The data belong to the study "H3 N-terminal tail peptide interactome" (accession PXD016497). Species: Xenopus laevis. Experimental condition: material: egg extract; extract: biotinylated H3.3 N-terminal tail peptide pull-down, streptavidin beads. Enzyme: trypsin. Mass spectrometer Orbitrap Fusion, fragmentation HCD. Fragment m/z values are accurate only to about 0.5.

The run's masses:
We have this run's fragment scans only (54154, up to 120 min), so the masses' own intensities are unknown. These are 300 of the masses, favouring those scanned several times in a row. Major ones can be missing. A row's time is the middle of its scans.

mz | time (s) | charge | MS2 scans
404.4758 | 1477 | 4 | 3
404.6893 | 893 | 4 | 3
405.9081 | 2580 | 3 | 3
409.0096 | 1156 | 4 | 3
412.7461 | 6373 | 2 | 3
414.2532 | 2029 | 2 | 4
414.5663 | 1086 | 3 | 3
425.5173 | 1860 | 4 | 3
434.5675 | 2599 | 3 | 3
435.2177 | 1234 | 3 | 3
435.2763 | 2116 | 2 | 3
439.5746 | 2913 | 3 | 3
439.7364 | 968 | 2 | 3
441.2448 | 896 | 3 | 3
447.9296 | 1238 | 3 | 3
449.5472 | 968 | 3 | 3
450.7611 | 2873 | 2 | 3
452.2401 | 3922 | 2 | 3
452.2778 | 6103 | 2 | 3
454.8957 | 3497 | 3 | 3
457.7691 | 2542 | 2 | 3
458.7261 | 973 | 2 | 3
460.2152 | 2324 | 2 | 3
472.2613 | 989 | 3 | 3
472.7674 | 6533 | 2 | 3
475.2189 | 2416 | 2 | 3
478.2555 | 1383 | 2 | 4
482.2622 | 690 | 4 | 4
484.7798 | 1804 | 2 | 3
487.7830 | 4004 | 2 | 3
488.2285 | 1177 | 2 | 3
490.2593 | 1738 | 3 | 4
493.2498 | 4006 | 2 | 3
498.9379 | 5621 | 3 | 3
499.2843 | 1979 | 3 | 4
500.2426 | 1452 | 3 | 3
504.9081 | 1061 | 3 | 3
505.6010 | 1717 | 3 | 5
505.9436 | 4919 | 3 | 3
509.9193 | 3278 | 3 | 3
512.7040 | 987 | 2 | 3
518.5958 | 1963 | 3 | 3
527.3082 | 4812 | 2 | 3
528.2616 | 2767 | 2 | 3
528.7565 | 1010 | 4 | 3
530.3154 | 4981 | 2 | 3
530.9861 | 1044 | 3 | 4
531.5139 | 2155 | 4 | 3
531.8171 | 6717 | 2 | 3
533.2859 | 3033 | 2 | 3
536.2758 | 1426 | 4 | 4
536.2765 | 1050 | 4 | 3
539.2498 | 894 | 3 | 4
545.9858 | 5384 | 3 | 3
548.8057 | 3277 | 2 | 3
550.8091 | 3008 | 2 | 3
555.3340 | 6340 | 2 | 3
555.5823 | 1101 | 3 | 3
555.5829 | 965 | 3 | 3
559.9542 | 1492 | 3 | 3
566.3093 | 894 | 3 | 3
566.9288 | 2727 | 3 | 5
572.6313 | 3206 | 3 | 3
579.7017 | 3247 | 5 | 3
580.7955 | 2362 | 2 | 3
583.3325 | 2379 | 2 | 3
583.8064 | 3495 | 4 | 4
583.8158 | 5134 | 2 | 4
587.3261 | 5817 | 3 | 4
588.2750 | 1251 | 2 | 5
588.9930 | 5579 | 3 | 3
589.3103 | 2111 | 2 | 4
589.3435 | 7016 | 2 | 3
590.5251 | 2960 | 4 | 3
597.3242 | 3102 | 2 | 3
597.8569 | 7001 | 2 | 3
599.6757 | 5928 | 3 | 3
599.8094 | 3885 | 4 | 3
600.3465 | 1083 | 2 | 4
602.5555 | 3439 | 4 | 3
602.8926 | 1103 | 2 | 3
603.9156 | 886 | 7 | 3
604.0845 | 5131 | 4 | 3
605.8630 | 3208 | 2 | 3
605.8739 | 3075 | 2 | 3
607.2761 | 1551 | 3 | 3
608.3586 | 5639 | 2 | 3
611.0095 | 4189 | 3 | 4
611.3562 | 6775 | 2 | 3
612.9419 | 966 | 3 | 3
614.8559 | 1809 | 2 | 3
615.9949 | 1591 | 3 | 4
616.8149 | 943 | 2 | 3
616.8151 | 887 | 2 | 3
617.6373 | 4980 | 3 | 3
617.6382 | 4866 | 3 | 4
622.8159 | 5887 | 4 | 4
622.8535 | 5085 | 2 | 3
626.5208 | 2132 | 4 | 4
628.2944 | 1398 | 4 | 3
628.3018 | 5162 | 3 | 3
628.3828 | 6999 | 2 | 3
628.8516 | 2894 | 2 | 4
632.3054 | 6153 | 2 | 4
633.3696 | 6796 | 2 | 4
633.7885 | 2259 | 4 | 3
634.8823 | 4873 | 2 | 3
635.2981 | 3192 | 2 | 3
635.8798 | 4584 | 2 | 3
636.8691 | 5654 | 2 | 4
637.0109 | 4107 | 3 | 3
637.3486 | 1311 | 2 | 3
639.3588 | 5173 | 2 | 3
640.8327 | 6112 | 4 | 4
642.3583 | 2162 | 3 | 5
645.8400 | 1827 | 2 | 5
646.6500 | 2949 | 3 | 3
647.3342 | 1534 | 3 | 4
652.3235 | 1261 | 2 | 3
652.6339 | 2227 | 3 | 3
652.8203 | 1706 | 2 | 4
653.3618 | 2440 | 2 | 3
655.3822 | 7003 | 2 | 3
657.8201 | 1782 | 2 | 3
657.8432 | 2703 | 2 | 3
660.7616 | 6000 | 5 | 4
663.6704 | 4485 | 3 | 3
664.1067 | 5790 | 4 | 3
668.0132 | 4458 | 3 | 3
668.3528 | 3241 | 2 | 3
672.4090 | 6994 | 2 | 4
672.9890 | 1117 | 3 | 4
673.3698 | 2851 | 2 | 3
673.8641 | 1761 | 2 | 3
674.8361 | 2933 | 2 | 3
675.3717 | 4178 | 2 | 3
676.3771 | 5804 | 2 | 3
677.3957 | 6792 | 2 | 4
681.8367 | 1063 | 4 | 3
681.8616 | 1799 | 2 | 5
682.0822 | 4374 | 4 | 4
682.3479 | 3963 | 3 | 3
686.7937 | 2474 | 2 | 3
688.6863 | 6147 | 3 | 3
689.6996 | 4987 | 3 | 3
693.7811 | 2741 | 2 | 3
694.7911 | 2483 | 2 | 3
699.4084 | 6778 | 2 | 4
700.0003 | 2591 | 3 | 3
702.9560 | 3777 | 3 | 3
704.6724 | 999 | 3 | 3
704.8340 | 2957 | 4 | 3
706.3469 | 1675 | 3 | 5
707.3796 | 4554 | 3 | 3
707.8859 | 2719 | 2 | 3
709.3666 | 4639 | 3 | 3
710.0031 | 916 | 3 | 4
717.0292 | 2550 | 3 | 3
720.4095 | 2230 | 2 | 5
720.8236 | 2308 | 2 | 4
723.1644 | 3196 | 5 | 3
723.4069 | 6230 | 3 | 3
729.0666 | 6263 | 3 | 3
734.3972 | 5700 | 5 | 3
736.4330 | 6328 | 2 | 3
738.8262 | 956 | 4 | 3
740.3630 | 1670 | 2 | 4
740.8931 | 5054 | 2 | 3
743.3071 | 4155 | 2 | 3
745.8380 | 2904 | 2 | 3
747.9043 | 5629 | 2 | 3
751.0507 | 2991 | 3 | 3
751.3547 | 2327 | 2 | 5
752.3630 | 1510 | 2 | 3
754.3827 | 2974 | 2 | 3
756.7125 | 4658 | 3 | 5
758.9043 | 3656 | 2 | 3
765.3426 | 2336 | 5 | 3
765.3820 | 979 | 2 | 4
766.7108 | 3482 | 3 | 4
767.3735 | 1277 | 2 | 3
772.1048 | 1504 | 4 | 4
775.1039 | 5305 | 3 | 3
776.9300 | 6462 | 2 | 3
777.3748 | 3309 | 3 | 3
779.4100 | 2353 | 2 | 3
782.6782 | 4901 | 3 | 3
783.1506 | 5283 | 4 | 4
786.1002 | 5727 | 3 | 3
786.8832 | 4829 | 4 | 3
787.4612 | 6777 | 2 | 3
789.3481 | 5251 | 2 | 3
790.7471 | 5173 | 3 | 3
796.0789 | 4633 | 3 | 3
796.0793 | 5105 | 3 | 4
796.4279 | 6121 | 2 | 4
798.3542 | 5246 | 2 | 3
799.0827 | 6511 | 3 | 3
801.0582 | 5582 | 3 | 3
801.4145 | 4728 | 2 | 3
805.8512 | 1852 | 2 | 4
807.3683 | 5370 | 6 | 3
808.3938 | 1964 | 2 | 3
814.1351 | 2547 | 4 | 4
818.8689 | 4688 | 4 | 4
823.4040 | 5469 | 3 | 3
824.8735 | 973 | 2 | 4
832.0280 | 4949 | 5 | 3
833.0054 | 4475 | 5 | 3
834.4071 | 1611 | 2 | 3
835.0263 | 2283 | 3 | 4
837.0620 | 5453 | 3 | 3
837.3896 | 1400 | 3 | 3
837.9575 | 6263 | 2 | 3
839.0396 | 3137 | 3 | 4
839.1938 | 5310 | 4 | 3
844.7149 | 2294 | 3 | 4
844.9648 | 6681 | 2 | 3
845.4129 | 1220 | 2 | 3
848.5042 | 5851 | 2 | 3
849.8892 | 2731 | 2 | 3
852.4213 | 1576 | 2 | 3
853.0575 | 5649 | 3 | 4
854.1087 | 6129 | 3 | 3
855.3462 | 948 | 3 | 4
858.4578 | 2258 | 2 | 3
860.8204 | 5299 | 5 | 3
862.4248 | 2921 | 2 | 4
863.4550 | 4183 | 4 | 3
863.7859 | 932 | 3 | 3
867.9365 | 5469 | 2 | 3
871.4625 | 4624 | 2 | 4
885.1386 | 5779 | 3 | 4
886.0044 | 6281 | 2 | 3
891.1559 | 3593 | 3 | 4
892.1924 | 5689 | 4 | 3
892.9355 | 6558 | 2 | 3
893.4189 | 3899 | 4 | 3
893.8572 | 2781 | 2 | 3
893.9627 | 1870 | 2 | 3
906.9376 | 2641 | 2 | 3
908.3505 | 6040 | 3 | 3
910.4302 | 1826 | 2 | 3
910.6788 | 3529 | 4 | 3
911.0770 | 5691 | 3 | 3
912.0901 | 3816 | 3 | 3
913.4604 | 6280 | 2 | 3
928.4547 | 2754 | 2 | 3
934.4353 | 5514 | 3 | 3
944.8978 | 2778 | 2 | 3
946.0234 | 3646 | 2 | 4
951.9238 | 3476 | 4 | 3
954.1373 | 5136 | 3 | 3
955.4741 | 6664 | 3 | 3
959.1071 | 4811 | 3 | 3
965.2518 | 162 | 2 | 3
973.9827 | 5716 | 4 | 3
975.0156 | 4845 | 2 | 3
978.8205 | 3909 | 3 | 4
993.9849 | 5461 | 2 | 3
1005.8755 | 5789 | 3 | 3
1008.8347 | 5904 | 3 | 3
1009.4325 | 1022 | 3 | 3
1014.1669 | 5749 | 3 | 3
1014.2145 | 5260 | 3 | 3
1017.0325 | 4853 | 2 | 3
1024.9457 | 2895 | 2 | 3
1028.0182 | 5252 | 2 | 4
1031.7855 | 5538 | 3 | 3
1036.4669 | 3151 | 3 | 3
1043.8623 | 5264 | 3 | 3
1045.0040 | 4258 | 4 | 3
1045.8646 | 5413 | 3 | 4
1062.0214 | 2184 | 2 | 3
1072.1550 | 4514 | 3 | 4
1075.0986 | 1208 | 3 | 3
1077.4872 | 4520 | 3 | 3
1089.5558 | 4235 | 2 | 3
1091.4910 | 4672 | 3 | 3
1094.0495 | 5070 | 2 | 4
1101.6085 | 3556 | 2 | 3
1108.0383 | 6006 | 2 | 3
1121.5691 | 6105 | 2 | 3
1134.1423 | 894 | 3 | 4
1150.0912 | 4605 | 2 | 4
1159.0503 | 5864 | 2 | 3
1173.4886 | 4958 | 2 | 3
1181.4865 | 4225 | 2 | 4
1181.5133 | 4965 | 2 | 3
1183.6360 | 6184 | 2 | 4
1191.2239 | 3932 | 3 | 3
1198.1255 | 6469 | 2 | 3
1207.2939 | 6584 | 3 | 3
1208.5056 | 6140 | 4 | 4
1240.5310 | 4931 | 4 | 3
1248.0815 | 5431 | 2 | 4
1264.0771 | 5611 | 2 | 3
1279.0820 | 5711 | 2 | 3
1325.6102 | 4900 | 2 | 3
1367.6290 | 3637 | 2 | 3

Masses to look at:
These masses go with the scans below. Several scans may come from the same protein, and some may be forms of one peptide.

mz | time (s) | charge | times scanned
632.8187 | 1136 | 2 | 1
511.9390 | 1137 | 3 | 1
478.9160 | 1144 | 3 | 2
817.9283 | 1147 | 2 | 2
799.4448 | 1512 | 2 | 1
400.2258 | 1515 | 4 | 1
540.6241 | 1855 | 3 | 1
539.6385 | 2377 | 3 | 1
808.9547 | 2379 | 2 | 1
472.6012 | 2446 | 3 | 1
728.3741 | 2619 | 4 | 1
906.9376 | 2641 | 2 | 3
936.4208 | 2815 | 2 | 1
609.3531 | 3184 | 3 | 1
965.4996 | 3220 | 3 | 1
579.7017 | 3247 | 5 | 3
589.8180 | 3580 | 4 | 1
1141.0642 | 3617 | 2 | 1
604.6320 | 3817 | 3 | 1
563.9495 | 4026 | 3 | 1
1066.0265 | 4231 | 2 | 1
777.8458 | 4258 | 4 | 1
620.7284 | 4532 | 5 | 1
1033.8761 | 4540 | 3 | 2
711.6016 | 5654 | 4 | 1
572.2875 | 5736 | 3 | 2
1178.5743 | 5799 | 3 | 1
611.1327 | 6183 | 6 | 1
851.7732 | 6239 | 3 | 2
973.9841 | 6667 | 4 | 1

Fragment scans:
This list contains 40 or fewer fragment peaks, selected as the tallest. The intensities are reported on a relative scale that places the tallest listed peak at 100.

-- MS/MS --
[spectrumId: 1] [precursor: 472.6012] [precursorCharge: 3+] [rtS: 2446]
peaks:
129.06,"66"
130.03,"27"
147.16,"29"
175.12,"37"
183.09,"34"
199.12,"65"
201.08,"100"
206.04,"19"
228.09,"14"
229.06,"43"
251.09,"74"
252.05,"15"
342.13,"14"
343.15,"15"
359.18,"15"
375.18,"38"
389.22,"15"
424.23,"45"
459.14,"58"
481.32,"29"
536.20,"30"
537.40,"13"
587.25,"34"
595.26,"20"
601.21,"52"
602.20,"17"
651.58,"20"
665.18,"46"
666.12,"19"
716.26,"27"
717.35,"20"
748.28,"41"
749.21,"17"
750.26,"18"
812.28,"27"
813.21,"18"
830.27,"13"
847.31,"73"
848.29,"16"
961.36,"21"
Likeliest peptide: LLDINPYKPSQK, very strong
Protein: Nuclear receptor coactivator 5 isoform X1 (XB5885308.L, A0A8J0V0Y1)
Ions assigned:
ion	m/z
y1-H2O	129.06
y1	147.16
a2	199.12
b4++	228.09
y6+++	251.09
b3	342.13
y7++	424.23
y4	459.14
y8++	481.32
y5	587.25
y10++	595.26
y11++	651.58
y6	750.26
y7	847.31
y7 isotope	848.29
y8	961.36

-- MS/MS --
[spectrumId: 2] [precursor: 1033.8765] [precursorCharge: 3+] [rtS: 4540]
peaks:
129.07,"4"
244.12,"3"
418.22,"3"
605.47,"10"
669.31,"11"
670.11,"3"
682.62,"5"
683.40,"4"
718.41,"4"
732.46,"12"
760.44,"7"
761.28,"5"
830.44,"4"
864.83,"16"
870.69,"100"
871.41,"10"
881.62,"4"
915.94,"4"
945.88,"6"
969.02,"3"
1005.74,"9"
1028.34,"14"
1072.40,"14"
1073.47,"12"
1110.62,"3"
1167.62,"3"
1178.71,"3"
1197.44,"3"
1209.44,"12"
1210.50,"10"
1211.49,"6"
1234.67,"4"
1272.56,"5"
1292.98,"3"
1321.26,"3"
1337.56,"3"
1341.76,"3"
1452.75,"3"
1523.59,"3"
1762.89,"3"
Likeliest peptide: FIDDPRHIEIQVLADKHGNALWLNER, strong
Protein: Propionyl-CoA carboxylase alpha chain, mitochondrial (pcca.L, A0A1L8HH71)
Ions assigned:
ion	m/z
y3	418.22
y10++	605.47
y11++	669.31
b12++	732.46
y6	830.44
y22-H2O+++ or y22-NH3+++	864.83
y22+++	870.69
b16++	945.88
b17-H2O++	1005.74
y9	1072.40
y9 isotope	1073.47
y20++	1178.71
y10	1209.44
y10 isotope	1210.50
y11	1337.56
b23++	1341.76
y12	1452.75
y13	1523.59
b15	1762.89

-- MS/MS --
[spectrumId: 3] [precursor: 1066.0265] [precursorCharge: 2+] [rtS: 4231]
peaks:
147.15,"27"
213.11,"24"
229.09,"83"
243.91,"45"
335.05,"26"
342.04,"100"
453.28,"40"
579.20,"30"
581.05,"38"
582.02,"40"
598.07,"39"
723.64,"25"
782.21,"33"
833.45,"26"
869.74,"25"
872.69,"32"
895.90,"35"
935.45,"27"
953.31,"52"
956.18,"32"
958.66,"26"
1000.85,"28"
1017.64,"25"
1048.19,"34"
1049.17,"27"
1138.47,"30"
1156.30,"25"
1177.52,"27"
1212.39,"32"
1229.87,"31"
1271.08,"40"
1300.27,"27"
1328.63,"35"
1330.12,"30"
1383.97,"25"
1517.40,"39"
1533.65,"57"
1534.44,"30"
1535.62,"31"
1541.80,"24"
Likeliest peptide: NNIQQPLEQLGNADNFTSK, strong
Protein: Wings apart-like protein homolog (wapl.S, A0A8J0U1Y2)
Ions assigned:
ion	m/z
y1	147.15
b2	229.09
y3	335.05
b3	342.04
y5-NH3	579.20
b5 or y11++	598.07
y7	782.21
y16++	895.90
y9	953.31
y11-NH3	1177.52
y14	1533.65

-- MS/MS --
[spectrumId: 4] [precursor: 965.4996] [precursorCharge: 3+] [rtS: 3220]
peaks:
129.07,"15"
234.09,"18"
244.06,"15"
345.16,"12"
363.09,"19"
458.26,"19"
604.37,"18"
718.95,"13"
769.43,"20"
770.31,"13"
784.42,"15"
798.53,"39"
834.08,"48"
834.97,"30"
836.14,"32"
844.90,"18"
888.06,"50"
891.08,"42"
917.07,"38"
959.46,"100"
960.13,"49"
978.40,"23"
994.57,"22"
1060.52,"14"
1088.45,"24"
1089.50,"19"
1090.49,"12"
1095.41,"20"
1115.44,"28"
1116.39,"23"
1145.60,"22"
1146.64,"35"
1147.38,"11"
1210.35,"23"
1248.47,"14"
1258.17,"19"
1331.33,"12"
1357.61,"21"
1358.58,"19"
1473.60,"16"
Likeliest peptide: RLAAESVTFIGPDTHAIHAMGDKIESK, very strong
Protein: Propionyl-CoA carboxylase alpha chain, mitochondrial (pcca.L, A0A1L8HH71)
Ions assigned:
ion	m/z
a1	129.07
y2	234.09
y3-H2O	345.16
y3	363.09
y4-H2O	458.26
y5	604.37
y13++	718.95
y14++	769.43
b15++	798.53
b16++	834.08
b24+++	844.90
b25+++	888.06
b26+++	917.07
y9	978.40
b19++	994.57
a10 or b20++	1060.52
b10 or b21++	1088.45
y10	1115.44
y10 isotope	1116.39
b11	1145.60
b23++	1210.35
b25++	1331.33
b13	1357.61
b13 isotope	1358.58

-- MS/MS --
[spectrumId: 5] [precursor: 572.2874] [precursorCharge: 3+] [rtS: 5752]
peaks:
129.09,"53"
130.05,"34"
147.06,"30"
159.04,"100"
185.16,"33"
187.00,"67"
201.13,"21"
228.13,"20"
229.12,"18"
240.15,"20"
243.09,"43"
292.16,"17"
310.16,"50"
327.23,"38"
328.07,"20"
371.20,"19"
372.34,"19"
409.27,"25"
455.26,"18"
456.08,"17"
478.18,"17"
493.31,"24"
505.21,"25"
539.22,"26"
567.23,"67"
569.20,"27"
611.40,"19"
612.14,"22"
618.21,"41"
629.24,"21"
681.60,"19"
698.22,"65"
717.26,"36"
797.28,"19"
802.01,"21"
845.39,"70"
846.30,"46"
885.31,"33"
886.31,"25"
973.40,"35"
Likeliest peptide: DAAGNLSIQFMGTVYK, very strong
Protein: Propionyl-CoA carboxylase alpha chain, mitochondrial (pcca.L, A0A1L8HH71)
Ions assigned:
ion	m/z
y1-H2O	129.09
y1	147.06
a2	159.04
b2	187.00
y2-H2O	292.16
y2	310.16
y3	409.27
y8-H2O++	478.18
y5	567.23
b7-NH3	612.14
b7	629.24
y6	698.22
y7	845.39
y7 isotope	846.30
y8	973.40

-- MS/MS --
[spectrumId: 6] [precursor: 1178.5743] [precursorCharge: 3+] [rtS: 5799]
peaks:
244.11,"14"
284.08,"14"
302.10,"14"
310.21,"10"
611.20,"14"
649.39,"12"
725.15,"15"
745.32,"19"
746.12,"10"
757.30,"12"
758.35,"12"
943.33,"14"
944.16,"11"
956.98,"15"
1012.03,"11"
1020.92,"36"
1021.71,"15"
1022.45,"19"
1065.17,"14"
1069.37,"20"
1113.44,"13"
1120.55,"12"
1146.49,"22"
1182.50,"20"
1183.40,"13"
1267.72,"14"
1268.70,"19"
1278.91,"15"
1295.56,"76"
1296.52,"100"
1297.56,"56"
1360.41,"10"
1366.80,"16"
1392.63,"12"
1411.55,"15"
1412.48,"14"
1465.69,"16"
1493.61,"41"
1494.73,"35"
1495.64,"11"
Likeliest peptide: TSLLGERPSAGLLPTPGFEQADPTEEDVNAMYK, strong
Protein: Nuclear receptor coactivator 5 isoform X1 (XB5885308.L, A0A8J0V0Y1)
Ions assigned:
ion	m/z
b3-H2O	284.08
b3	302.10
y2	310.21
y6	725.15
b7	757.30
y18-H2O++	1012.03
y18++	1020.92
b11	1069.37
b12	1182.50
b12 isotope	1183.40
b13	1295.56
y11	1296.52
y11 isotope	1297.56
b14	1392.63
y12	1411.55
y12 isotope	1412.48
b15	1493.61
b15 isotope	1494.73

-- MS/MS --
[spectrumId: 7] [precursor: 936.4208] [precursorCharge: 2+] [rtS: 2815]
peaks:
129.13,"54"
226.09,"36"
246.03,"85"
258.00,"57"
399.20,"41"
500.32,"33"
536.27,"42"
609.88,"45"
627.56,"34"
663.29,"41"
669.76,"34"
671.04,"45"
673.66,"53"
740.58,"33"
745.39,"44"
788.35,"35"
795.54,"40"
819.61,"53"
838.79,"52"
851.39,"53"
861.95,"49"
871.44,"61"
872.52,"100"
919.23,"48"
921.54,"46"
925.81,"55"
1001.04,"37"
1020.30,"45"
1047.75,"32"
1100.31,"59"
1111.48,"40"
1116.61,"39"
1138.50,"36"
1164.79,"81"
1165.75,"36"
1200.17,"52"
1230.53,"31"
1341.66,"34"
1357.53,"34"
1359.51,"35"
Likeliest peptide: MNLGVQETEYSSDAAEK, strong
Protein: Golgi-specific brefeldin A-resistance guanine nucleotide exchange factor 1 (gbf1.L, A0A8J1L5D9)
Ions assigned:
ion	m/z
y1-H2O	129.13
b2	246.03
b4-NH3	399.20
y9++	500.32
y10	1100.31
y12	1357.53

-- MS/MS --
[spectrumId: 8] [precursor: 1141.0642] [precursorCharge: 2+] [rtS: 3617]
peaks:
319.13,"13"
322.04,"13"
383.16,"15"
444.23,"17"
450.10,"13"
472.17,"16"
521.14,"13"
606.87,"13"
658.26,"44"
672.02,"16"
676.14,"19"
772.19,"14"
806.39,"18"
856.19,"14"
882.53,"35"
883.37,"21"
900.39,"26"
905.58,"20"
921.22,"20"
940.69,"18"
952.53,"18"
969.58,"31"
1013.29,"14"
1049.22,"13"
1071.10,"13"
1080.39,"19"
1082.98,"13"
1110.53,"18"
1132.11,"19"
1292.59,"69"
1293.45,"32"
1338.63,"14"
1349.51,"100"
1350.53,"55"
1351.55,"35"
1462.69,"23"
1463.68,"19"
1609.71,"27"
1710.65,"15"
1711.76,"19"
Likeliest peptide: LAAESVTFIGPDTHAIHAMGDK, very strong
Protein: Propionyl-CoA carboxylase alpha chain, mitochondrial (pcca.L, A0A1L8HH71)
Ions assigned:
ion	m/z
y3	319.13
a5	444.23
y4	450.10
b5	472.17
y5	521.14
y6	658.26
y16++	856.19
y17++	905.58
y19++	1013.29
y20++	1049.22
y10	1080.39
prec-H2O++	1132.11
y12	1292.59
y12 isotope	1293.45
y13	1349.51
y13 isotope	1350.53
y14	1462.69
y14 isotope	1463.68
y15	1609.71
y16	1710.65
y16 isotope	1711.76

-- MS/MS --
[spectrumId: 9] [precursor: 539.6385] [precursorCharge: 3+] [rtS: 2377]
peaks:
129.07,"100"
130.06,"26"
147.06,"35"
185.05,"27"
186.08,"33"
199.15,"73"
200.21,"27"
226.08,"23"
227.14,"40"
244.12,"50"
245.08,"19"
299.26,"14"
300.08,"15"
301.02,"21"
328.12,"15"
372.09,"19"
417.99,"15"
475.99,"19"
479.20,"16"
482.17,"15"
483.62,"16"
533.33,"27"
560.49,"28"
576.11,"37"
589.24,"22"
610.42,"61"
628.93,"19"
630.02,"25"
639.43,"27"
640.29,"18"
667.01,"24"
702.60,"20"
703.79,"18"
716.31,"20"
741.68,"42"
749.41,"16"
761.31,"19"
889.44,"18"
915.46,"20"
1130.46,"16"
Likeliest peptide: LLLTGTEQFNQKPK, moderate; or LLITGTEQFNQKPK, very weak
The sequence fits with Ile and with Leu.
Protein: Golgi-specific brefeldin A-resistance guanine nucleotide exchange factor 1 (gbf1.L, A0A8J1L5D9)
Ions assigned, assuming the first:
ion	m/z
y1-H2O	129.07
y1	147.06
a2	199.15
y2-H2O	226.08
b2	227.14
y2	244.12
y3	372.09
y4-H2O	482.17
y9++	560.49
y10++	589.24
y11++	639.43
y6	761.31
y7	889.44

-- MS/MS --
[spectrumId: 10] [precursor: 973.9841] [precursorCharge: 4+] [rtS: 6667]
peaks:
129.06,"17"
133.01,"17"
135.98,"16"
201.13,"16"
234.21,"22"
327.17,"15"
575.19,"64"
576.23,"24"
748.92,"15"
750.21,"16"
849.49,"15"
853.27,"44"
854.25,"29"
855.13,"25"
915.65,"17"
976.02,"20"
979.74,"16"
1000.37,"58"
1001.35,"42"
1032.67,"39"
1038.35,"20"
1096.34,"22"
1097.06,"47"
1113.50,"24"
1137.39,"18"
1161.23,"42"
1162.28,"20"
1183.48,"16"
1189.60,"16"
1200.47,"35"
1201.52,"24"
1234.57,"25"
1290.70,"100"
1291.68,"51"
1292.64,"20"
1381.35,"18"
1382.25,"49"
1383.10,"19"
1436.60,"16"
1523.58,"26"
Likeliest peptide: LSQYQEPHSLPGVRVDSGIQEGSDISIFYDPMISK, strong
Protein: Propionyl-CoA carboxylase alpha chain, mitochondrial (pcca.L, A0A1L8HH71)
Ions assigned:
ion	m/z
y1-H2O	129.06
imm Y	135.98
b2	201.13
y2	234.21
y5	575.19
y5 isotope	576.23
y7	853.27
y7 isotope	854.25
y16++	915.65
b18++	976.02
y8	1000.37
y8 isotope	1001.35
b19++	1032.67
b20++ or y9-NH3	1096.34
y9	1113.50
b21++	1161.23
b10	1183.48
b22++	1189.60
y10	1200.47
y10 isotope	1201.52
b24++	1290.70
b13	1436.60

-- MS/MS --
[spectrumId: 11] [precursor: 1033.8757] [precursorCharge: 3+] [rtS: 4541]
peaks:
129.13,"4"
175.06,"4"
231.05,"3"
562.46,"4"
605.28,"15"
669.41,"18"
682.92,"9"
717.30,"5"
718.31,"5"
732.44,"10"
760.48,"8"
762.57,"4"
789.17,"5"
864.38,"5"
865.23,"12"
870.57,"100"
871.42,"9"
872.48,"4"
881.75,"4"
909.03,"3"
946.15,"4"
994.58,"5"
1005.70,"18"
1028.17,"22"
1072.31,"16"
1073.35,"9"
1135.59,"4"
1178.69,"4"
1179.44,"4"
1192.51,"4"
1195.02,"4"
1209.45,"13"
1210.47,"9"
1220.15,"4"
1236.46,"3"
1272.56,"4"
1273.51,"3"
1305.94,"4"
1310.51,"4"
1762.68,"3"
Same precursor as scan 2 and at about the same time. The peaks in common include that scan's b15, b16++, y9, y10, y10++, y11++, y20++ and y22+++.
Likeliest peptide: FIDDPRHIEIQVLADKHGNALWLNER, very strong
Protein: Propionyl-CoA carboxylase alpha chain, mitochondrial (pcca.L, A0A1L8HH71)
Ions assigned:
ion	m/z
y1	175.06
b9++	562.46
y10++	605.28
y11++	669.41
b11++	682.92
y5	717.30
b12++	732.44
y13++	762.57
b7-NH3	864.38
y22+++	870.57
b15++	881.75
y23+++	909.03
b16++	946.15
b8	994.58
b17-H2O++	1005.70
prec-H2O+++	1028.17
y9	1072.31
y9 isotope	1073.35
b20++	1135.59
y20++	1178.69
y10	1209.45
y10 isotope	1210.47
b10	1236.46
b15	1762.68

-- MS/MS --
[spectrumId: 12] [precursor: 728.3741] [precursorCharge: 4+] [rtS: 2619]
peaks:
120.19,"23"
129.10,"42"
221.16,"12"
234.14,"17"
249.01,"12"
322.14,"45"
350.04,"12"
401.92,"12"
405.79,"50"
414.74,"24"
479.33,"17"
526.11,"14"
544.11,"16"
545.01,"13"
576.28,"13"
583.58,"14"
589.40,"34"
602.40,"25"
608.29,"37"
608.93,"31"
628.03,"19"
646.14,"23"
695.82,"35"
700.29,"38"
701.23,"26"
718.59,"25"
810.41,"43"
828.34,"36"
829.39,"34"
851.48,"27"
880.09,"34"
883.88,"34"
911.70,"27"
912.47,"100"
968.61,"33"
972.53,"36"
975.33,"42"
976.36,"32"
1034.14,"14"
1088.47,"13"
Likeliest peptide: RLAAESVTFIGPDTHAIHAM(+15.99)GDKIESK, weak
Protein: Propionyl-CoA carboxylase alpha chain, mitochondrial (pcca.L, A0A1L8HH71), if the peptide is right
Ions assigned:
ion	m/z
imm F	120.19
a1 or y1-H2O	129.10
y2	234.14
b8++	414.74
y16+++	589.40
y17+++	608.29
y18+++	646.14
b8-H2O	810.41
b8	828.34
y16++	883.88
y17++	911.70
y18++	968.61
b9	975.33
b9 isotope	976.36
b10	1088.47

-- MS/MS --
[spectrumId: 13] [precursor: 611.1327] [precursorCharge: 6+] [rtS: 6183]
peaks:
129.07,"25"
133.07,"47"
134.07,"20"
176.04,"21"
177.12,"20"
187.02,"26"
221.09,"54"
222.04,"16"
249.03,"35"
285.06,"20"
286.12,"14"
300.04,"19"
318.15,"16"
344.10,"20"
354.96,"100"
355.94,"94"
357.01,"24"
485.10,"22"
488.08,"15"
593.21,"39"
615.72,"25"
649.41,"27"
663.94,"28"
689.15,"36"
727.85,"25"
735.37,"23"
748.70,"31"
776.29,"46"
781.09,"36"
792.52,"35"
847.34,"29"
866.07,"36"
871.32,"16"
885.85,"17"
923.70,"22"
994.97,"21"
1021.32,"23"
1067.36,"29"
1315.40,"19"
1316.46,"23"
Likeliest peptide: FTLDCTHPVEDGIMDAANFEQFLHDRIKVNGK at M+1, moderate; or FTLDCTHPVEDGIMDAAN(+0.98)FEQFLHDRIKVNGK, very weak
A deamidated peptide is hard to tell from a heavier isotope of the unmodified one.
Protein: Large ribosomal subunit protein eL22 (rpl22, P50886)
Ions assigned, assuming the first:
ion	m/z
y1-H2O	129.07
y2-NH3	187.02
a2	221.09
b2	249.03
y3-H2O	300.04
y3	318.15
b3-H2O	344.10
y11++	663.94
y12++	727.85
y13++	792.52
y14++	866.07
b12 or y23-H2O++	1315.40

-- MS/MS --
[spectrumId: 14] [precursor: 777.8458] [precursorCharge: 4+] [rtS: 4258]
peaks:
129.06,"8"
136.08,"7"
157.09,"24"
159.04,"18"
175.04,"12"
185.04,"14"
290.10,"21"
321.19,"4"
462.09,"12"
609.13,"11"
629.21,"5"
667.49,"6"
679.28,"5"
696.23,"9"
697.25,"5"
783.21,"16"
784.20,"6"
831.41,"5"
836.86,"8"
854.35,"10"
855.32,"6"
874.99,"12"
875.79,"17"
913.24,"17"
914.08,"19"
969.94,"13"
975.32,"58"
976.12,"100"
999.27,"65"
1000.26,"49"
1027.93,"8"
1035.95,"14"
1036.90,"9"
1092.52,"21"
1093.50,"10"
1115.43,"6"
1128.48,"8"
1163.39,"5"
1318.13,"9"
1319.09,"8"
Likeliest peptide: IAWDDEETREGFRFSSQEAASSFGDDR, very strong
Protein: Propionyl-CoA carboxylase alpha chain, mitochondrial (pcca.L, A0A1L8HH71)
Ions assigned:
ion	m/z
a2	157.09
imm W	159.04
y1	175.04
b2	185.04
y2	290.10
y4	462.09
y5	609.13
y6	696.23
y7	783.21
y7 isotope	784.20
y22+++	836.86
y8	854.35
y8 isotope	855.32
y23+++	874.99
y25+++	975.32
y26+++	999.27
b17++	1027.93
b18++	1092.52
b19++	1128.48
b20++	1163.39

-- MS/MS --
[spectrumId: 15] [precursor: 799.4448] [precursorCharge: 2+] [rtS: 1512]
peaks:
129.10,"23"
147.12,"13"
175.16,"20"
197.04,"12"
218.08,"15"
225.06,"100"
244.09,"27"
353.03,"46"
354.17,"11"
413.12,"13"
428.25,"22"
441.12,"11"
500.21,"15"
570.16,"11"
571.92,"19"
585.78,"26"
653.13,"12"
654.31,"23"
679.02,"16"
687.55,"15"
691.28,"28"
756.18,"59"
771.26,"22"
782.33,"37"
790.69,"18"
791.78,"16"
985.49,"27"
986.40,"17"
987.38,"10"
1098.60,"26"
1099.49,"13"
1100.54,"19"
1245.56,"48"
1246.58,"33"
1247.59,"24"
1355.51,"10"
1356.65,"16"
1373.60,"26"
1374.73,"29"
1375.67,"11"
Likeliest peptide: SHQFLSNTRVPIAK, very strong
Protein: Propionyl-CoA carboxylase alpha chain, mitochondrial (pcca.L, A0A1L8HH71)
Ions assigned:
ion	m/z
y1-H2O	129.10
y1	147.12
a2	197.04
y2	218.08
b2	225.06
b3	353.03
b3 isotope	354.17
y4	428.25
b4	500.21
b10++	585.78
y12++	687.55
y13++	756.18
prec-H2O++	790.69
y9	985.49
y9 isotope	986.40
y10	1098.60
y10 isotope	1099.49
y11	1245.56
y11 isotope	1246.58
y12-NH3	1356.65
y12	1373.60

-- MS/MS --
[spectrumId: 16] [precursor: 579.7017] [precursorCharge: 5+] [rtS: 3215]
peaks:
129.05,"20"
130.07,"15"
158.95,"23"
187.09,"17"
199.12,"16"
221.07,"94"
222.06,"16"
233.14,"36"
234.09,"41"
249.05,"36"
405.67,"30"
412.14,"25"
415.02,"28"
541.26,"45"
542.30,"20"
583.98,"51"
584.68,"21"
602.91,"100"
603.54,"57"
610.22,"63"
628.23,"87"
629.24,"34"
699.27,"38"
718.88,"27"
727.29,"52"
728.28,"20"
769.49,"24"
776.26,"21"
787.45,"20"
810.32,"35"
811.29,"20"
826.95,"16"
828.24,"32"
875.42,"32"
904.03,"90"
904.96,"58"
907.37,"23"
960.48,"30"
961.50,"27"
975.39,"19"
The same neutral mass as scan 4, at another charge and at about the same time. Recurring here: scan 4's y2, y13++ and y14++.
Likeliest peptide: RLAAESVTFIGPDTHAIHAMGDKIESK, very strong
Protein: Propionyl-CoA carboxylase alpha chain, mitochondrial (pcca.L, A0A1L8HH71)
Ions assigned:
ion	m/z
a1 or y1-H2O	129.05
y2	234.09
b4	412.14
b5	541.26
b5 isotope	542.30
y16+++	583.98
y17+++	602.91
b6-H2O	610.22
b6	628.23
b6 isotope	629.24
y13++	718.88
b7	727.29
b7 isotope	728.28
y14++	769.49
y7	776.26
b8-H2O	810.32
y15++	826.95
b8 or y23+++	828.24
y16++	875.42
y17++	904.03
y8	907.37
y18++ or y9-H2O	960.48
b9	975.39

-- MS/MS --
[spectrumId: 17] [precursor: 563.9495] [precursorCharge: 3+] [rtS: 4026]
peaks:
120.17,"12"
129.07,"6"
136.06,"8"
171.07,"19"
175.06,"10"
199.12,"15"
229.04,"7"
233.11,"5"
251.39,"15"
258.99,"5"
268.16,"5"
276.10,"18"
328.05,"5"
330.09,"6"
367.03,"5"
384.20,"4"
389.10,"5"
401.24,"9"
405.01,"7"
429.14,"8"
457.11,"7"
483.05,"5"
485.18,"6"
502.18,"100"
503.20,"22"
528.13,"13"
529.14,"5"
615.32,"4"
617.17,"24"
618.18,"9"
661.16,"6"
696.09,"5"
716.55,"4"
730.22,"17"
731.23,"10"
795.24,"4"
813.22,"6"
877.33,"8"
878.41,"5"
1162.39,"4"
Likeliest peptide: VVEEAPSTFLDPETR, very strong
Protein: Propionyl-CoA carboxylase alpha chain, mitochondrial (pcca.L, A0A1L8HH71)
Ions assigned:
ion	m/z
imm F	120.17
a2	171.07
y1	175.06
b2	199.12
b4++	229.04
y4++	251.39
y2-NH3	258.99
y2	276.10
b3	328.05
y3	405.01
a4	429.14
b4	457.11
y4-NH3	485.18
y4	502.18
y4 isotope	503.20
b5	528.13
b5 isotope	529.14
y5	617.17
y5 isotope	618.18
y6	730.22
y6 isotope	731.23
b8-H2O	795.24
b8	813.22
y7	877.33
y7 isotope	878.41
y10	1162.39

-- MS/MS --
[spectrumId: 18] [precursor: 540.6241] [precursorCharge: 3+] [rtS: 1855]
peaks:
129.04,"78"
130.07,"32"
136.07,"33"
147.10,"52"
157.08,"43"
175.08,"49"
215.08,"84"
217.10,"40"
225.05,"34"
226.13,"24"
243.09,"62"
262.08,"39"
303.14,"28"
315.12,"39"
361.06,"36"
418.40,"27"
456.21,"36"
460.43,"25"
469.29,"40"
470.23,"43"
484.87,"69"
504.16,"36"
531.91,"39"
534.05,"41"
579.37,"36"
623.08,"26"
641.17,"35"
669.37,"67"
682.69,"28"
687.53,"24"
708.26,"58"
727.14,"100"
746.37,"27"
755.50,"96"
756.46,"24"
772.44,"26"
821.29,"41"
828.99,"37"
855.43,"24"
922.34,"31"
Likeliest peptide: KQNVPMTLEEFRK, very strong
Protein: Golgi-specific brefeldin A-resistance guanine nucleotide exchange factor 1 (gbf1.L, A0A8J1L5D9)
Ions assigned:
ion	m/z
y1-H2O or b2++	129.04
y1	147.10
y2	303.14
b4	470.23
y4	579.37
y11++	682.69
y5	708.26
y12++	746.37
y6	821.29
y7	922.34

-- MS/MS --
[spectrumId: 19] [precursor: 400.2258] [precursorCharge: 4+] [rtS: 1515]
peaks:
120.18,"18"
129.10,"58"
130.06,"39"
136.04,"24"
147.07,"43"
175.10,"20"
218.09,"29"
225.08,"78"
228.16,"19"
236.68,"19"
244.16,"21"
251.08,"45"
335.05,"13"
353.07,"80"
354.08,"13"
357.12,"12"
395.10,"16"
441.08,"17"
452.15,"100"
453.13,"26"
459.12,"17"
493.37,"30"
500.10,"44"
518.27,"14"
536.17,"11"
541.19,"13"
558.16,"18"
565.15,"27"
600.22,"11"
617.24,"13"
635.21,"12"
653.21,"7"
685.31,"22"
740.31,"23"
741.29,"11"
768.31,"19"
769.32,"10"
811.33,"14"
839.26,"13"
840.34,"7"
The same neutral mass as scan 15, at another charge and at about the same time. The peaks in common include that scan's b2, b3, b4, y1 and y2.
Likeliest peptide: SHQFLSNTRVPIAK, very strong
Protein: Propionyl-CoA carboxylase alpha chain, mitochondrial (pcca.L, A0A1L8HH71)
Ions assigned:
ion	m/z
imm F	120.18
y1-H2O	129.10
y1	147.07
y2	218.09
b2	225.08
b4++	251.08
b3-H2O	335.05
b3	353.07
b3 isotope	354.08
y9++	493.37
b4	500.10
b9++	536.17

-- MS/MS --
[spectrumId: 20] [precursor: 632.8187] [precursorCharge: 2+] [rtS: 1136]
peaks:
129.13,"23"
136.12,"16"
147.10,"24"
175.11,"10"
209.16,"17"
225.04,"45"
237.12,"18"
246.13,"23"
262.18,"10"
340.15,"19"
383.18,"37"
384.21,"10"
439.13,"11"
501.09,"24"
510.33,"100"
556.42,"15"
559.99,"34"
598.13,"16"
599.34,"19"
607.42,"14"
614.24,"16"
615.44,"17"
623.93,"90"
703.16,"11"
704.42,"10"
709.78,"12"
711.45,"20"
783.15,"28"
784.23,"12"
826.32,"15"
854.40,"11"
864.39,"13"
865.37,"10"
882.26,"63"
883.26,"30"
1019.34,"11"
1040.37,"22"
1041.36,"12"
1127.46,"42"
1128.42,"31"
Likeliest peptide: HSDVDSAAVHVK, very strong
Protein: Propionyl-CoA carboxylase alpha chain, mitochondrial (pcca.L, A0A1L8HH71)
Ions assigned:
ion	m/z
y1-H2O	129.13
y1	147.10
b2	225.04
y2	246.13
b3	340.15
y3	383.18
y3 isotope	384.21
b4	439.13
b10++	510.33
b11++	559.99
prec-H2O++	623.93
y7	711.45
b8	783.15
b8 isotope	784.23
y8	826.32
b9-H2O	864.39
b9	882.26
b9 isotope	883.26
b10	1019.34
y10	1040.37
y10 isotope	1041.36
y11	1127.46
y11 isotope	1128.42

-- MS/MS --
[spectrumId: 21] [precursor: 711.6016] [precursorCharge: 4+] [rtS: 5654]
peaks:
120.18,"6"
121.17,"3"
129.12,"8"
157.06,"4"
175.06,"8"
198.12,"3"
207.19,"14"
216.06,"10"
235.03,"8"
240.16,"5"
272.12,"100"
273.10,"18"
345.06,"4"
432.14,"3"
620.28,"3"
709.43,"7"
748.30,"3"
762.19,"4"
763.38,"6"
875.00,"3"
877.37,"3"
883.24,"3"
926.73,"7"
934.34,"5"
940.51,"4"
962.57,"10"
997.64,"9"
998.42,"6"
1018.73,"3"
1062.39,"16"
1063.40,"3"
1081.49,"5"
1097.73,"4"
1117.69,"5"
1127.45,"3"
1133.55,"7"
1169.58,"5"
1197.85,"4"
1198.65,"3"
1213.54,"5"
Likeliest peptide: FSSQEAASSFGDDRLLIEKFIDDPR, strong
Protein: Propionyl-CoA carboxylase alpha chain, mitochondrial (pcca.L, A0A1L8HH71)
Ions assigned:
ion	m/z
y1-H2O	157.06
y1	175.06
a2	207.19
b2	235.03
y2	272.12
b4-H2O	432.14
y6	762.19
b9-H2O	877.37
y17++	1018.73
y18++	1062.39
b11-H2O	1081.49
y19++	1097.73
y21++	1197.85

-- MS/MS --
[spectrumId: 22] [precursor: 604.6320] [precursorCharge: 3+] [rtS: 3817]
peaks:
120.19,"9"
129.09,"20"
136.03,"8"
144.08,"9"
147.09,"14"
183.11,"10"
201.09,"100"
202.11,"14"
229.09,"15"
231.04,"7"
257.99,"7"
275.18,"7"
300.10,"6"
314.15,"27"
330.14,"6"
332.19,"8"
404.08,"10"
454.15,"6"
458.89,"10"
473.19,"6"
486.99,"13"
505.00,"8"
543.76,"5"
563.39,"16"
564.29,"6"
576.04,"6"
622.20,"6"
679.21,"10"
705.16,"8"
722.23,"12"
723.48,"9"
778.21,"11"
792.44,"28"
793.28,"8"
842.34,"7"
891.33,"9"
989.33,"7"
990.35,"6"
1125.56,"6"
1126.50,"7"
Likeliest peptide: DLAEEEPHLVEQFQK, very strong
Protein: Peroxisomal biogenesis factor 19 (pex19.S, Q5PPS3)
Ions assigned:
ion	m/z
imm F	120.19
y1-H2O	129.09
y1	147.09
a2	201.09
b2	229.09
y2-NH3	257.99
y2	275.18
b3	300.10
y3-H2O	404.08
y12+++	505.00
y9++	563.39
y5	679.21
y6	778.21
y13++	792.44
y7	891.33
y9	1125.56

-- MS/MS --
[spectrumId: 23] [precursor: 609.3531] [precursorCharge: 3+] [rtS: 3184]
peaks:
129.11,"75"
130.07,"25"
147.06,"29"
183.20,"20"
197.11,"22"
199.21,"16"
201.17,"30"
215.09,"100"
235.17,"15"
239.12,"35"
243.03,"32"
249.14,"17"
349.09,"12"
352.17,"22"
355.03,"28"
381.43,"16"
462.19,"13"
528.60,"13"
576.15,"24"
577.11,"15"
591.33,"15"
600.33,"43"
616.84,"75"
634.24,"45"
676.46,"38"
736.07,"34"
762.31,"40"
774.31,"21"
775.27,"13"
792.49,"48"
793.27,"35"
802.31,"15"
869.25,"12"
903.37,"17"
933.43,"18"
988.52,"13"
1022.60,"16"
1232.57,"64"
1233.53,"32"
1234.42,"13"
Likeliest peptide: EIITHPLFIKGDITTK, very strong
Protein: Propionyl-CoA carboxylase alpha chain, mitochondrial (pcca.L, A0A1L8HH71)
Ions assigned:
ion	m/z
y1-H2O	129.11
y1	147.06
a2	215.09
b2	243.03
y3	349.09
y4	462.19
y14+++	528.60
b5-H2O	576.15
y11++	616.84
y6	634.24
y12-H2O++	676.46
y13++	736.07
y7	762.31
y14++	792.49
b8-H2O	933.43
y9	1022.60
y11	1232.57
y11 isotope	1233.53

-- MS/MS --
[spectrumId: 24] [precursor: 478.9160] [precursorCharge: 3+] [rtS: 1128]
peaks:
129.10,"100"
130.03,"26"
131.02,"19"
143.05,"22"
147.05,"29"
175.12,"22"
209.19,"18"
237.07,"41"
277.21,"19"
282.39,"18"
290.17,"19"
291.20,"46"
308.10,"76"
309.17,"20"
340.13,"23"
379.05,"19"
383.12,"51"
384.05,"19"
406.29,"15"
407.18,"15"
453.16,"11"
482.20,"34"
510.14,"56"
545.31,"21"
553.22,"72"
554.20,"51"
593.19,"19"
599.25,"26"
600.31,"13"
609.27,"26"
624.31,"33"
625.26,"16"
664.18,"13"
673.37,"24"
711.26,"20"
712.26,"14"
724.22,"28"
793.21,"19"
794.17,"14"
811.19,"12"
Compared with scan 20, the neutral mass is about 170.10 Da heavier. The peaks in common include scan 20's y1, y3 and y7. Moved by the same mass: scan 20's b3 to 510.14 (b5 here), b4 to 609.27 (b6 here).
Likeliest peptide: AVHSDVDSAAVHVK, very strong
Protein: Propionyl-CoA carboxylase alpha chain, mitochondrial (pcca.L, A0A1L8HH71)
Ions assigned:
ion	m/z
y1-H2O	129.10
a2	143.05
y1	147.05
y5++	277.21
b3-H2O	290.17
b3	308.10
y3	383.12
b8++	406.29
y4	482.20
b5	510.14
y5	553.22
b6	609.27
y6	624.31
y6 isotope	625.26
y13-H2O++	673.37
y7	711.26
b7	724.22
b8-H2O	793.21
b8	811.19

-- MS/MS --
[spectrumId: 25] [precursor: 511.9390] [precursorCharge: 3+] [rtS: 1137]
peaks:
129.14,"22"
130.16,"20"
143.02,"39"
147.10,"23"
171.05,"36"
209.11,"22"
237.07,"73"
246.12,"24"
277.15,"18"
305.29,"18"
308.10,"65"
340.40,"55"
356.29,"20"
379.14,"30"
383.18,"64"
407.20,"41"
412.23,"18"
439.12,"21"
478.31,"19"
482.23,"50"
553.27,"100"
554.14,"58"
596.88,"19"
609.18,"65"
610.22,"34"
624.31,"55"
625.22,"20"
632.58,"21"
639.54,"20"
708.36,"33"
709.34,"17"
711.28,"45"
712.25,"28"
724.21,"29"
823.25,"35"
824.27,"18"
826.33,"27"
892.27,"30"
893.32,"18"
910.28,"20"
Compared with scan 24, the neutral mass is about 99.07 Da heavier. Recurring here: that scan's y1, y3, y4, y5, y5++, y6 and y7. Moved by the same mass: that scan's b3 to 407.20 (b4 here), b5 to 609.18 (b6 here), b6 to 708.36 (b7 here), b7 to 823.25 (b8 here), b8 to 910.28 (b9 here).
Likeliest peptide: VAVHSDVDSAAVHVK, very strong
Protein: Propionyl-CoA carboxylase alpha chain, mitochondrial (pcca.L, A0A1L8HH71)
Ions assigned:
ion	m/z
a2	143.02
y1	147.10
b2	171.05
y2	246.12
y5++	277.15
b6++	305.29
y7++	356.29
y3	383.18
b4	407.20
b8++	412.23
y4	482.23
y5	553.27
b6	609.18
b6 isotope	610.22
y6	624.31
y6 isotope	625.22
y12++	632.58
b7	708.36
b7 isotope	709.34
y7	711.28
b8	823.25
b8 isotope	824.27
y8	826.33
b9	910.28

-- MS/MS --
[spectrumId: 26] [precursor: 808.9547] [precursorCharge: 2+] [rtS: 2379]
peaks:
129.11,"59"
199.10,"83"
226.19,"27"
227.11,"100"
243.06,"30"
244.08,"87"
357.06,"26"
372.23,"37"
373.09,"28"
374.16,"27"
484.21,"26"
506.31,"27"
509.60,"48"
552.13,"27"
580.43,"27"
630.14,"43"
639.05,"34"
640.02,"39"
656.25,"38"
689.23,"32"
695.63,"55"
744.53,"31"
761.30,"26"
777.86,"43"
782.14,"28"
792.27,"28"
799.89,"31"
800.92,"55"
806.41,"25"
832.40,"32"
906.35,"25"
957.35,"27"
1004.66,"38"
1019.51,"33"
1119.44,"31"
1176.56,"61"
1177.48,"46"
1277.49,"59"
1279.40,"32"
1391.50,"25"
Likeliest peptide: LLLTGTEQFNQKPK, moderate; or LLITGTEQFNQKPK, very weak
The sequence fits with Ile and with Leu.
Protein: Golgi-specific brefeldin A-resistance guanine nucleotide exchange factor 1 (gbf1.L, A0A8J1L5D9)
Ions assigned, assuming the first:
ion	m/z
y1-H2O	129.11
a2	199.10
y2-H2O	226.19
b2	227.11
y2	244.08
y3	372.23
y8++	509.60
y6	761.30
prec-H2O++	799.89
prec-NH3++	800.92
y9	1119.44
y10	1176.56
y10 isotope	1177.48
y11	1277.49

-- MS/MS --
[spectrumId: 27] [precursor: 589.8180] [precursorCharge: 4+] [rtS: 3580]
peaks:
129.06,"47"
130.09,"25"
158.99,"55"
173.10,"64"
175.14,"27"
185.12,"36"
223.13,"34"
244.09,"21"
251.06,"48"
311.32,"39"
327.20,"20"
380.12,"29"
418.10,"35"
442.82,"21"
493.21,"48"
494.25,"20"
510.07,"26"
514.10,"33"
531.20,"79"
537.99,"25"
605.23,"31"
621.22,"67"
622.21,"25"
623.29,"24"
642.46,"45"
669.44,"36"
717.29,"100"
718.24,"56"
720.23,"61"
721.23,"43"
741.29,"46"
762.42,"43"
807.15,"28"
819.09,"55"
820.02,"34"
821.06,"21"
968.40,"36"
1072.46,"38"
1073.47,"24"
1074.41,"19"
Relative to scan 11, this peptide measures about 743.36 Da lighter. Shared peaks include scan 11's y1, y5, y9, y10++, y11++ and y13++. Shifted by that mass, divided by the ion's charge: scan 11's b8 to 251.06 (b2 here), b10 to 493.21 (b4 here), b11++ to 311.32 (b5++ here).
Likeliest peptide: HIEIQVLADKHGNALWLNER, very strong
Protein: Propionyl-CoA carboxylase alpha chain, mitochondrial (pcca.L, A0A1L8HH71)
Ions assigned:
ion	m/z
imm W	158.99
y1	175.14
a2	223.13
b2	251.06
b5++	311.32
b3	380.12
y3	418.10
b4	493.21
b4 isotope	494.25
b9++ or b14+++	510.07
y4	531.20
y10++	605.23
b5	621.22
b5 isotope	622.21
y11++	669.44
y5	717.29
y5 isotope	718.24
b6	720.23
y13++	762.42
y14++	819.09
y9	1072.46
y9 isotope	1073.47

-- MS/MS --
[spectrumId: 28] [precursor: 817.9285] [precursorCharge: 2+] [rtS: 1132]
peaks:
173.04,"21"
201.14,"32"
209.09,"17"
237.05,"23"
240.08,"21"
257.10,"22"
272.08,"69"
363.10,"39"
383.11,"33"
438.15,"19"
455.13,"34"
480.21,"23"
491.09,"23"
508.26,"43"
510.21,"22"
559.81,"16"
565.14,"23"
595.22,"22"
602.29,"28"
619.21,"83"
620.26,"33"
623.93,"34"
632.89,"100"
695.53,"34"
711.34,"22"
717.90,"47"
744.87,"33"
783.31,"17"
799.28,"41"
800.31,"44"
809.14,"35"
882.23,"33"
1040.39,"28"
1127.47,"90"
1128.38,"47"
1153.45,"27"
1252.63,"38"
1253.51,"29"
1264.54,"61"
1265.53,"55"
Relative to scan 25, this peptide measures about 101.05 Da heavier. Shared peaks include scan 25's y3, y7 and y12++. Shifted by that mass: scan 25's b2 to 272.08 (b3 here), b4 to 508.26 (b5 here).
Likeliest peptide: TVAVHSDVDSAAVHVK, very strong
Protein: Propionyl-CoA carboxylase alpha chain, mitochondrial (pcca.L, A0A1L8HH71)
Ions assigned:
ion	m/z
a2	173.04
b2	201.14
b3	272.08
y3	383.11
a5	480.21
b5	508.26
b6	595.22
y12++	632.89
b14++	695.53
y7	711.34
y14++	717.90
b15++	744.87
prec-H2O++	809.14
y10	1040.39
y11	1127.47
y11 isotope	1128.38
b12	1153.45
b13	1252.63
b13 isotope	1253.51
y12	1264.54
y12 isotope	1265.53

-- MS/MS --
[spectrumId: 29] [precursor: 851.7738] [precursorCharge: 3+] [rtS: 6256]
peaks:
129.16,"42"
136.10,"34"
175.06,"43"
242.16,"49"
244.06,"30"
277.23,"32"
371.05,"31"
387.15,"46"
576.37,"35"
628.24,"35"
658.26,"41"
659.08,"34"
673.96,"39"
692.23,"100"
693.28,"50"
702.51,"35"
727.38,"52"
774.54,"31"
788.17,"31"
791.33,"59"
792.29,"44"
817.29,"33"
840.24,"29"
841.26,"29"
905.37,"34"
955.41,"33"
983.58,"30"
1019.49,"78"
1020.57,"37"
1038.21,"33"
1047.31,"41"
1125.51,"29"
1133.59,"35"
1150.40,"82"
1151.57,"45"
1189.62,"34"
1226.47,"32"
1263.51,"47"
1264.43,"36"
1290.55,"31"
Likeliest peptide: LQVEHPITECITGLDLVQEM(+15.99)IR, very strong
Protein: Propionyl-CoA carboxylase alpha chain, mitochondrial (pcca.L, A0A1L8HH71)
Ions assigned:
ion	m/z
y1	175.06
b2	242.16
y5	692.23
y5 isotope	693.28
y12++	702.51
y6	791.33
b7	817.29
y8	1019.49
y8 isotope	1020.57
b9	1047.31
b20-NH3++	1125.51
b20++	1133.59
b10	1150.40
b10 isotope	1151.57
y10	1189.62
b11	1263.51
b11 isotope	1264.43
y11	1290.55

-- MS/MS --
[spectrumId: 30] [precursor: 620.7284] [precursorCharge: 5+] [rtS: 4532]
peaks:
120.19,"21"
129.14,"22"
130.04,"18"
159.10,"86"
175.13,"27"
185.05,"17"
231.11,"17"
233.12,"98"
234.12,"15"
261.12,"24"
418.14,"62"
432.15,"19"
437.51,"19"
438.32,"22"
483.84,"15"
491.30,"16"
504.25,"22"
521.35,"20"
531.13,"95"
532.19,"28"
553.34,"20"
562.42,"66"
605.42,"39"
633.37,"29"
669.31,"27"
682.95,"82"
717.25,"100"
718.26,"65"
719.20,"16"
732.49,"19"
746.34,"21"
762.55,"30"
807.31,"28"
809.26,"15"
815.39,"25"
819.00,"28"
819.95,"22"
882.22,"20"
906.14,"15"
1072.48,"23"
Same neutral mass as scan 11, at another charge and at about the same time. Recurring here: that scan's b12++, b15++, y1, y5, y9, y10++, y11++ and y13++.
Likeliest peptide: FIDDPRHIEIQVLADKHGNALWLNER, very strong
Protein: Propionyl-CoA carboxylase alpha chain, mitochondrial (pcca.L, A0A1L8HH71)
Ions assigned:
ion	m/z
imm W	159.10
y1	175.13
a2	233.12
b2	261.12
y3	418.14
b4	491.30
y4	531.13
y4 isotope	532.19
b9++	562.42
y10++	605.42
y11++	669.31
b11++	682.95
y5	717.25
b12++	732.49
y13++	762.55
b14-H2O++	815.39
y14++	819.00
b15++	882.22
y9	1072.48

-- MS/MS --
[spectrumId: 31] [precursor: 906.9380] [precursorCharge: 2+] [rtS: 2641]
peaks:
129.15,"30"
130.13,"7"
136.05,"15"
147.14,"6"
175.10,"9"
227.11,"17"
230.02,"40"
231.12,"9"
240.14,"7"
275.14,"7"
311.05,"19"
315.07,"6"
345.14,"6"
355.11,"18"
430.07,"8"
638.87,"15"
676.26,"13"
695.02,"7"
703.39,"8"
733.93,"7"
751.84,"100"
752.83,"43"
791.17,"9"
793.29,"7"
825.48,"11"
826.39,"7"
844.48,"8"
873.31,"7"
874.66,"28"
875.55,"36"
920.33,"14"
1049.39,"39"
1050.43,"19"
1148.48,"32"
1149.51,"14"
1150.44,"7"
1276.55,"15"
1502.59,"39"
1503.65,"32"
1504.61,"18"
Likeliest peptide: YM(+15.99)PEKVEEDTSSILR, very strong
Protein: Propionyl-CoA carboxylase alpha chain, mitochondrial (pcca.L, A0A1L8HH71)
Ions assigned:
ion	m/z
y1	175.10
b2	311.05
y11++	638.87
y6	676.26
y12++	703.39
y13++	751.84
y7	791.17
y14++	825.48
y8	920.33
y9	1049.39
y9 isotope	1050.43
y10	1148.48
y10 isotope	1149.51
y11	1276.55
y13	1502.59
y13 isotope	1503.65

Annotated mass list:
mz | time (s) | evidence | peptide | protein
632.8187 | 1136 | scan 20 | HSDVDSAAVHVK | pcca.L
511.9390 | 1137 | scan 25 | VAVHSDVDSAAVHVK | pcca.L
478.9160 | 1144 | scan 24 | AVHSDVDSAAVHVK | pcca.L
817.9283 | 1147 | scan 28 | TVAVHSDVDSAAVHVK | pcca.L
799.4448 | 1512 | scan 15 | SHQFLSNTRVPIAK | pcca.L
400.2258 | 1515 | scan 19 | SHQFLSNTRVPIAK | pcca.L
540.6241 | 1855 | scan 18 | KQNVPMTLEEFRK | gbf1.L
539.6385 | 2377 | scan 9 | LLLTGTEQFNQKPK (I or L uncertain) | gbf1.L
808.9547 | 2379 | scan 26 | LLLTGTEQFNQKPK (I or L uncertain) | gbf1.L
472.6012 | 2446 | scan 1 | LLDINPYKPSQK | Nuclear receptor coactivator 5 isoform X1 (A0A8J0V0Y1)
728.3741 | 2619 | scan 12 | RLAAESVTFIGPDTHAIHAM(+15.99)GDKIESK (uncertain) | pcca.L, if the peptide is right
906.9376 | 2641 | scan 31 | YM(+15.99)PEKVEEDTSSILR | pcca.L
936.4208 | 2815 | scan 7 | MNLGVQETEYSSDAAEK | gbf1.L
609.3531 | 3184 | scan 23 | EIITHPLFIKGDITTK | pcca.L
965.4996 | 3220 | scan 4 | RLAAESVTFIGPDTHAIHAMGDKIESK | pcca.L
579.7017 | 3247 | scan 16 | RLAAESVTFIGPDTHAIHAMGDKIESK | pcca.L
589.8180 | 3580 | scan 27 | HIEIQVLADKHGNALWLNER | pcca.L
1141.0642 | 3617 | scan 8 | LAAESVTFIGPDTHAIHAMGDK | pcca.L
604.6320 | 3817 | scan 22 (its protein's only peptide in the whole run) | DLAEEEPHLVEQFQK | pex19.S (rests on one peptide)
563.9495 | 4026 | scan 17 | VVEEAPSTFLDPETR | pcca.L
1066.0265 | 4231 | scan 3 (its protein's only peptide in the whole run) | NNIQQPLEQLGNADNFTSK | wapl.S (rests on one peptide)
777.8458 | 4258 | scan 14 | IAWDDEETREGFRFSSQEAASSFGDDR | pcca.L
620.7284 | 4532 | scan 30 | FIDDPRHIEIQVLADKHGNALWLNER | pcca.L
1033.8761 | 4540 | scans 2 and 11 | FIDDPRHIEIQVLADKHGNALWLNER | pcca.L
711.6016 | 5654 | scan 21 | FSSQEAASSFGDDRLLIEKFIDDPR | pcca.L
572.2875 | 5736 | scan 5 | DAAGNLSIQFMGTVYK | pcca.L
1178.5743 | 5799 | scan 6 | TSLLGERPSAGLLPTPGFEQADPTEEDVNAMYK | Nuclear receptor coactivator 5 isoform X1 (A0A8J0V0Y1)
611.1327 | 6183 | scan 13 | FTLDCTHPVEDGIMDAANFEQFLHDRIKVNGK at M+1 (uncertain) | rpl22
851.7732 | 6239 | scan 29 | LQVEHPITECITGLDLVQEM(+15.99)IR | pcca.L
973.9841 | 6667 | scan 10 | LSQYQEPHSLPGVRVDSGIQEGSDISIFYDPMISK | pcca.L

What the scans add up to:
- Scans 1 and 6: 2 peptides of Nuclear receptor coactivator 5 isoform X1 (XB5885308.L, A0A8J0V0Y1). These scans cover residues 33-44 and 335-367 of its 480 residues.
- Scans 2, 4, 5, 8, 10, 11, 14, 15, 16, 17, 19, 20, 21, 23, 24, 25, 27, 28, 29, 30 and 31: 17 peptides of Propionyl-CoA carboxylase alpha chain, mitochondrial (pcca.L, A0A1L8HH71). These scans cover residues 85-100, 151-177, 227-284, 295-309, 350-371, 413-447, 483-498, 536-549, 616-631 and 645-659 of its 724 residues. Scan 12 may belong here too.
- Scans 7, 9, 18 and 26: 3 peptides of Golgi-specific brefeldin A-resistance guanine nucleotide exchange factor 1 (gbf1.L, A0A8J1L5D9). These scans cover residues 702-718, 746-759 and 888-900 of its 1889 residues.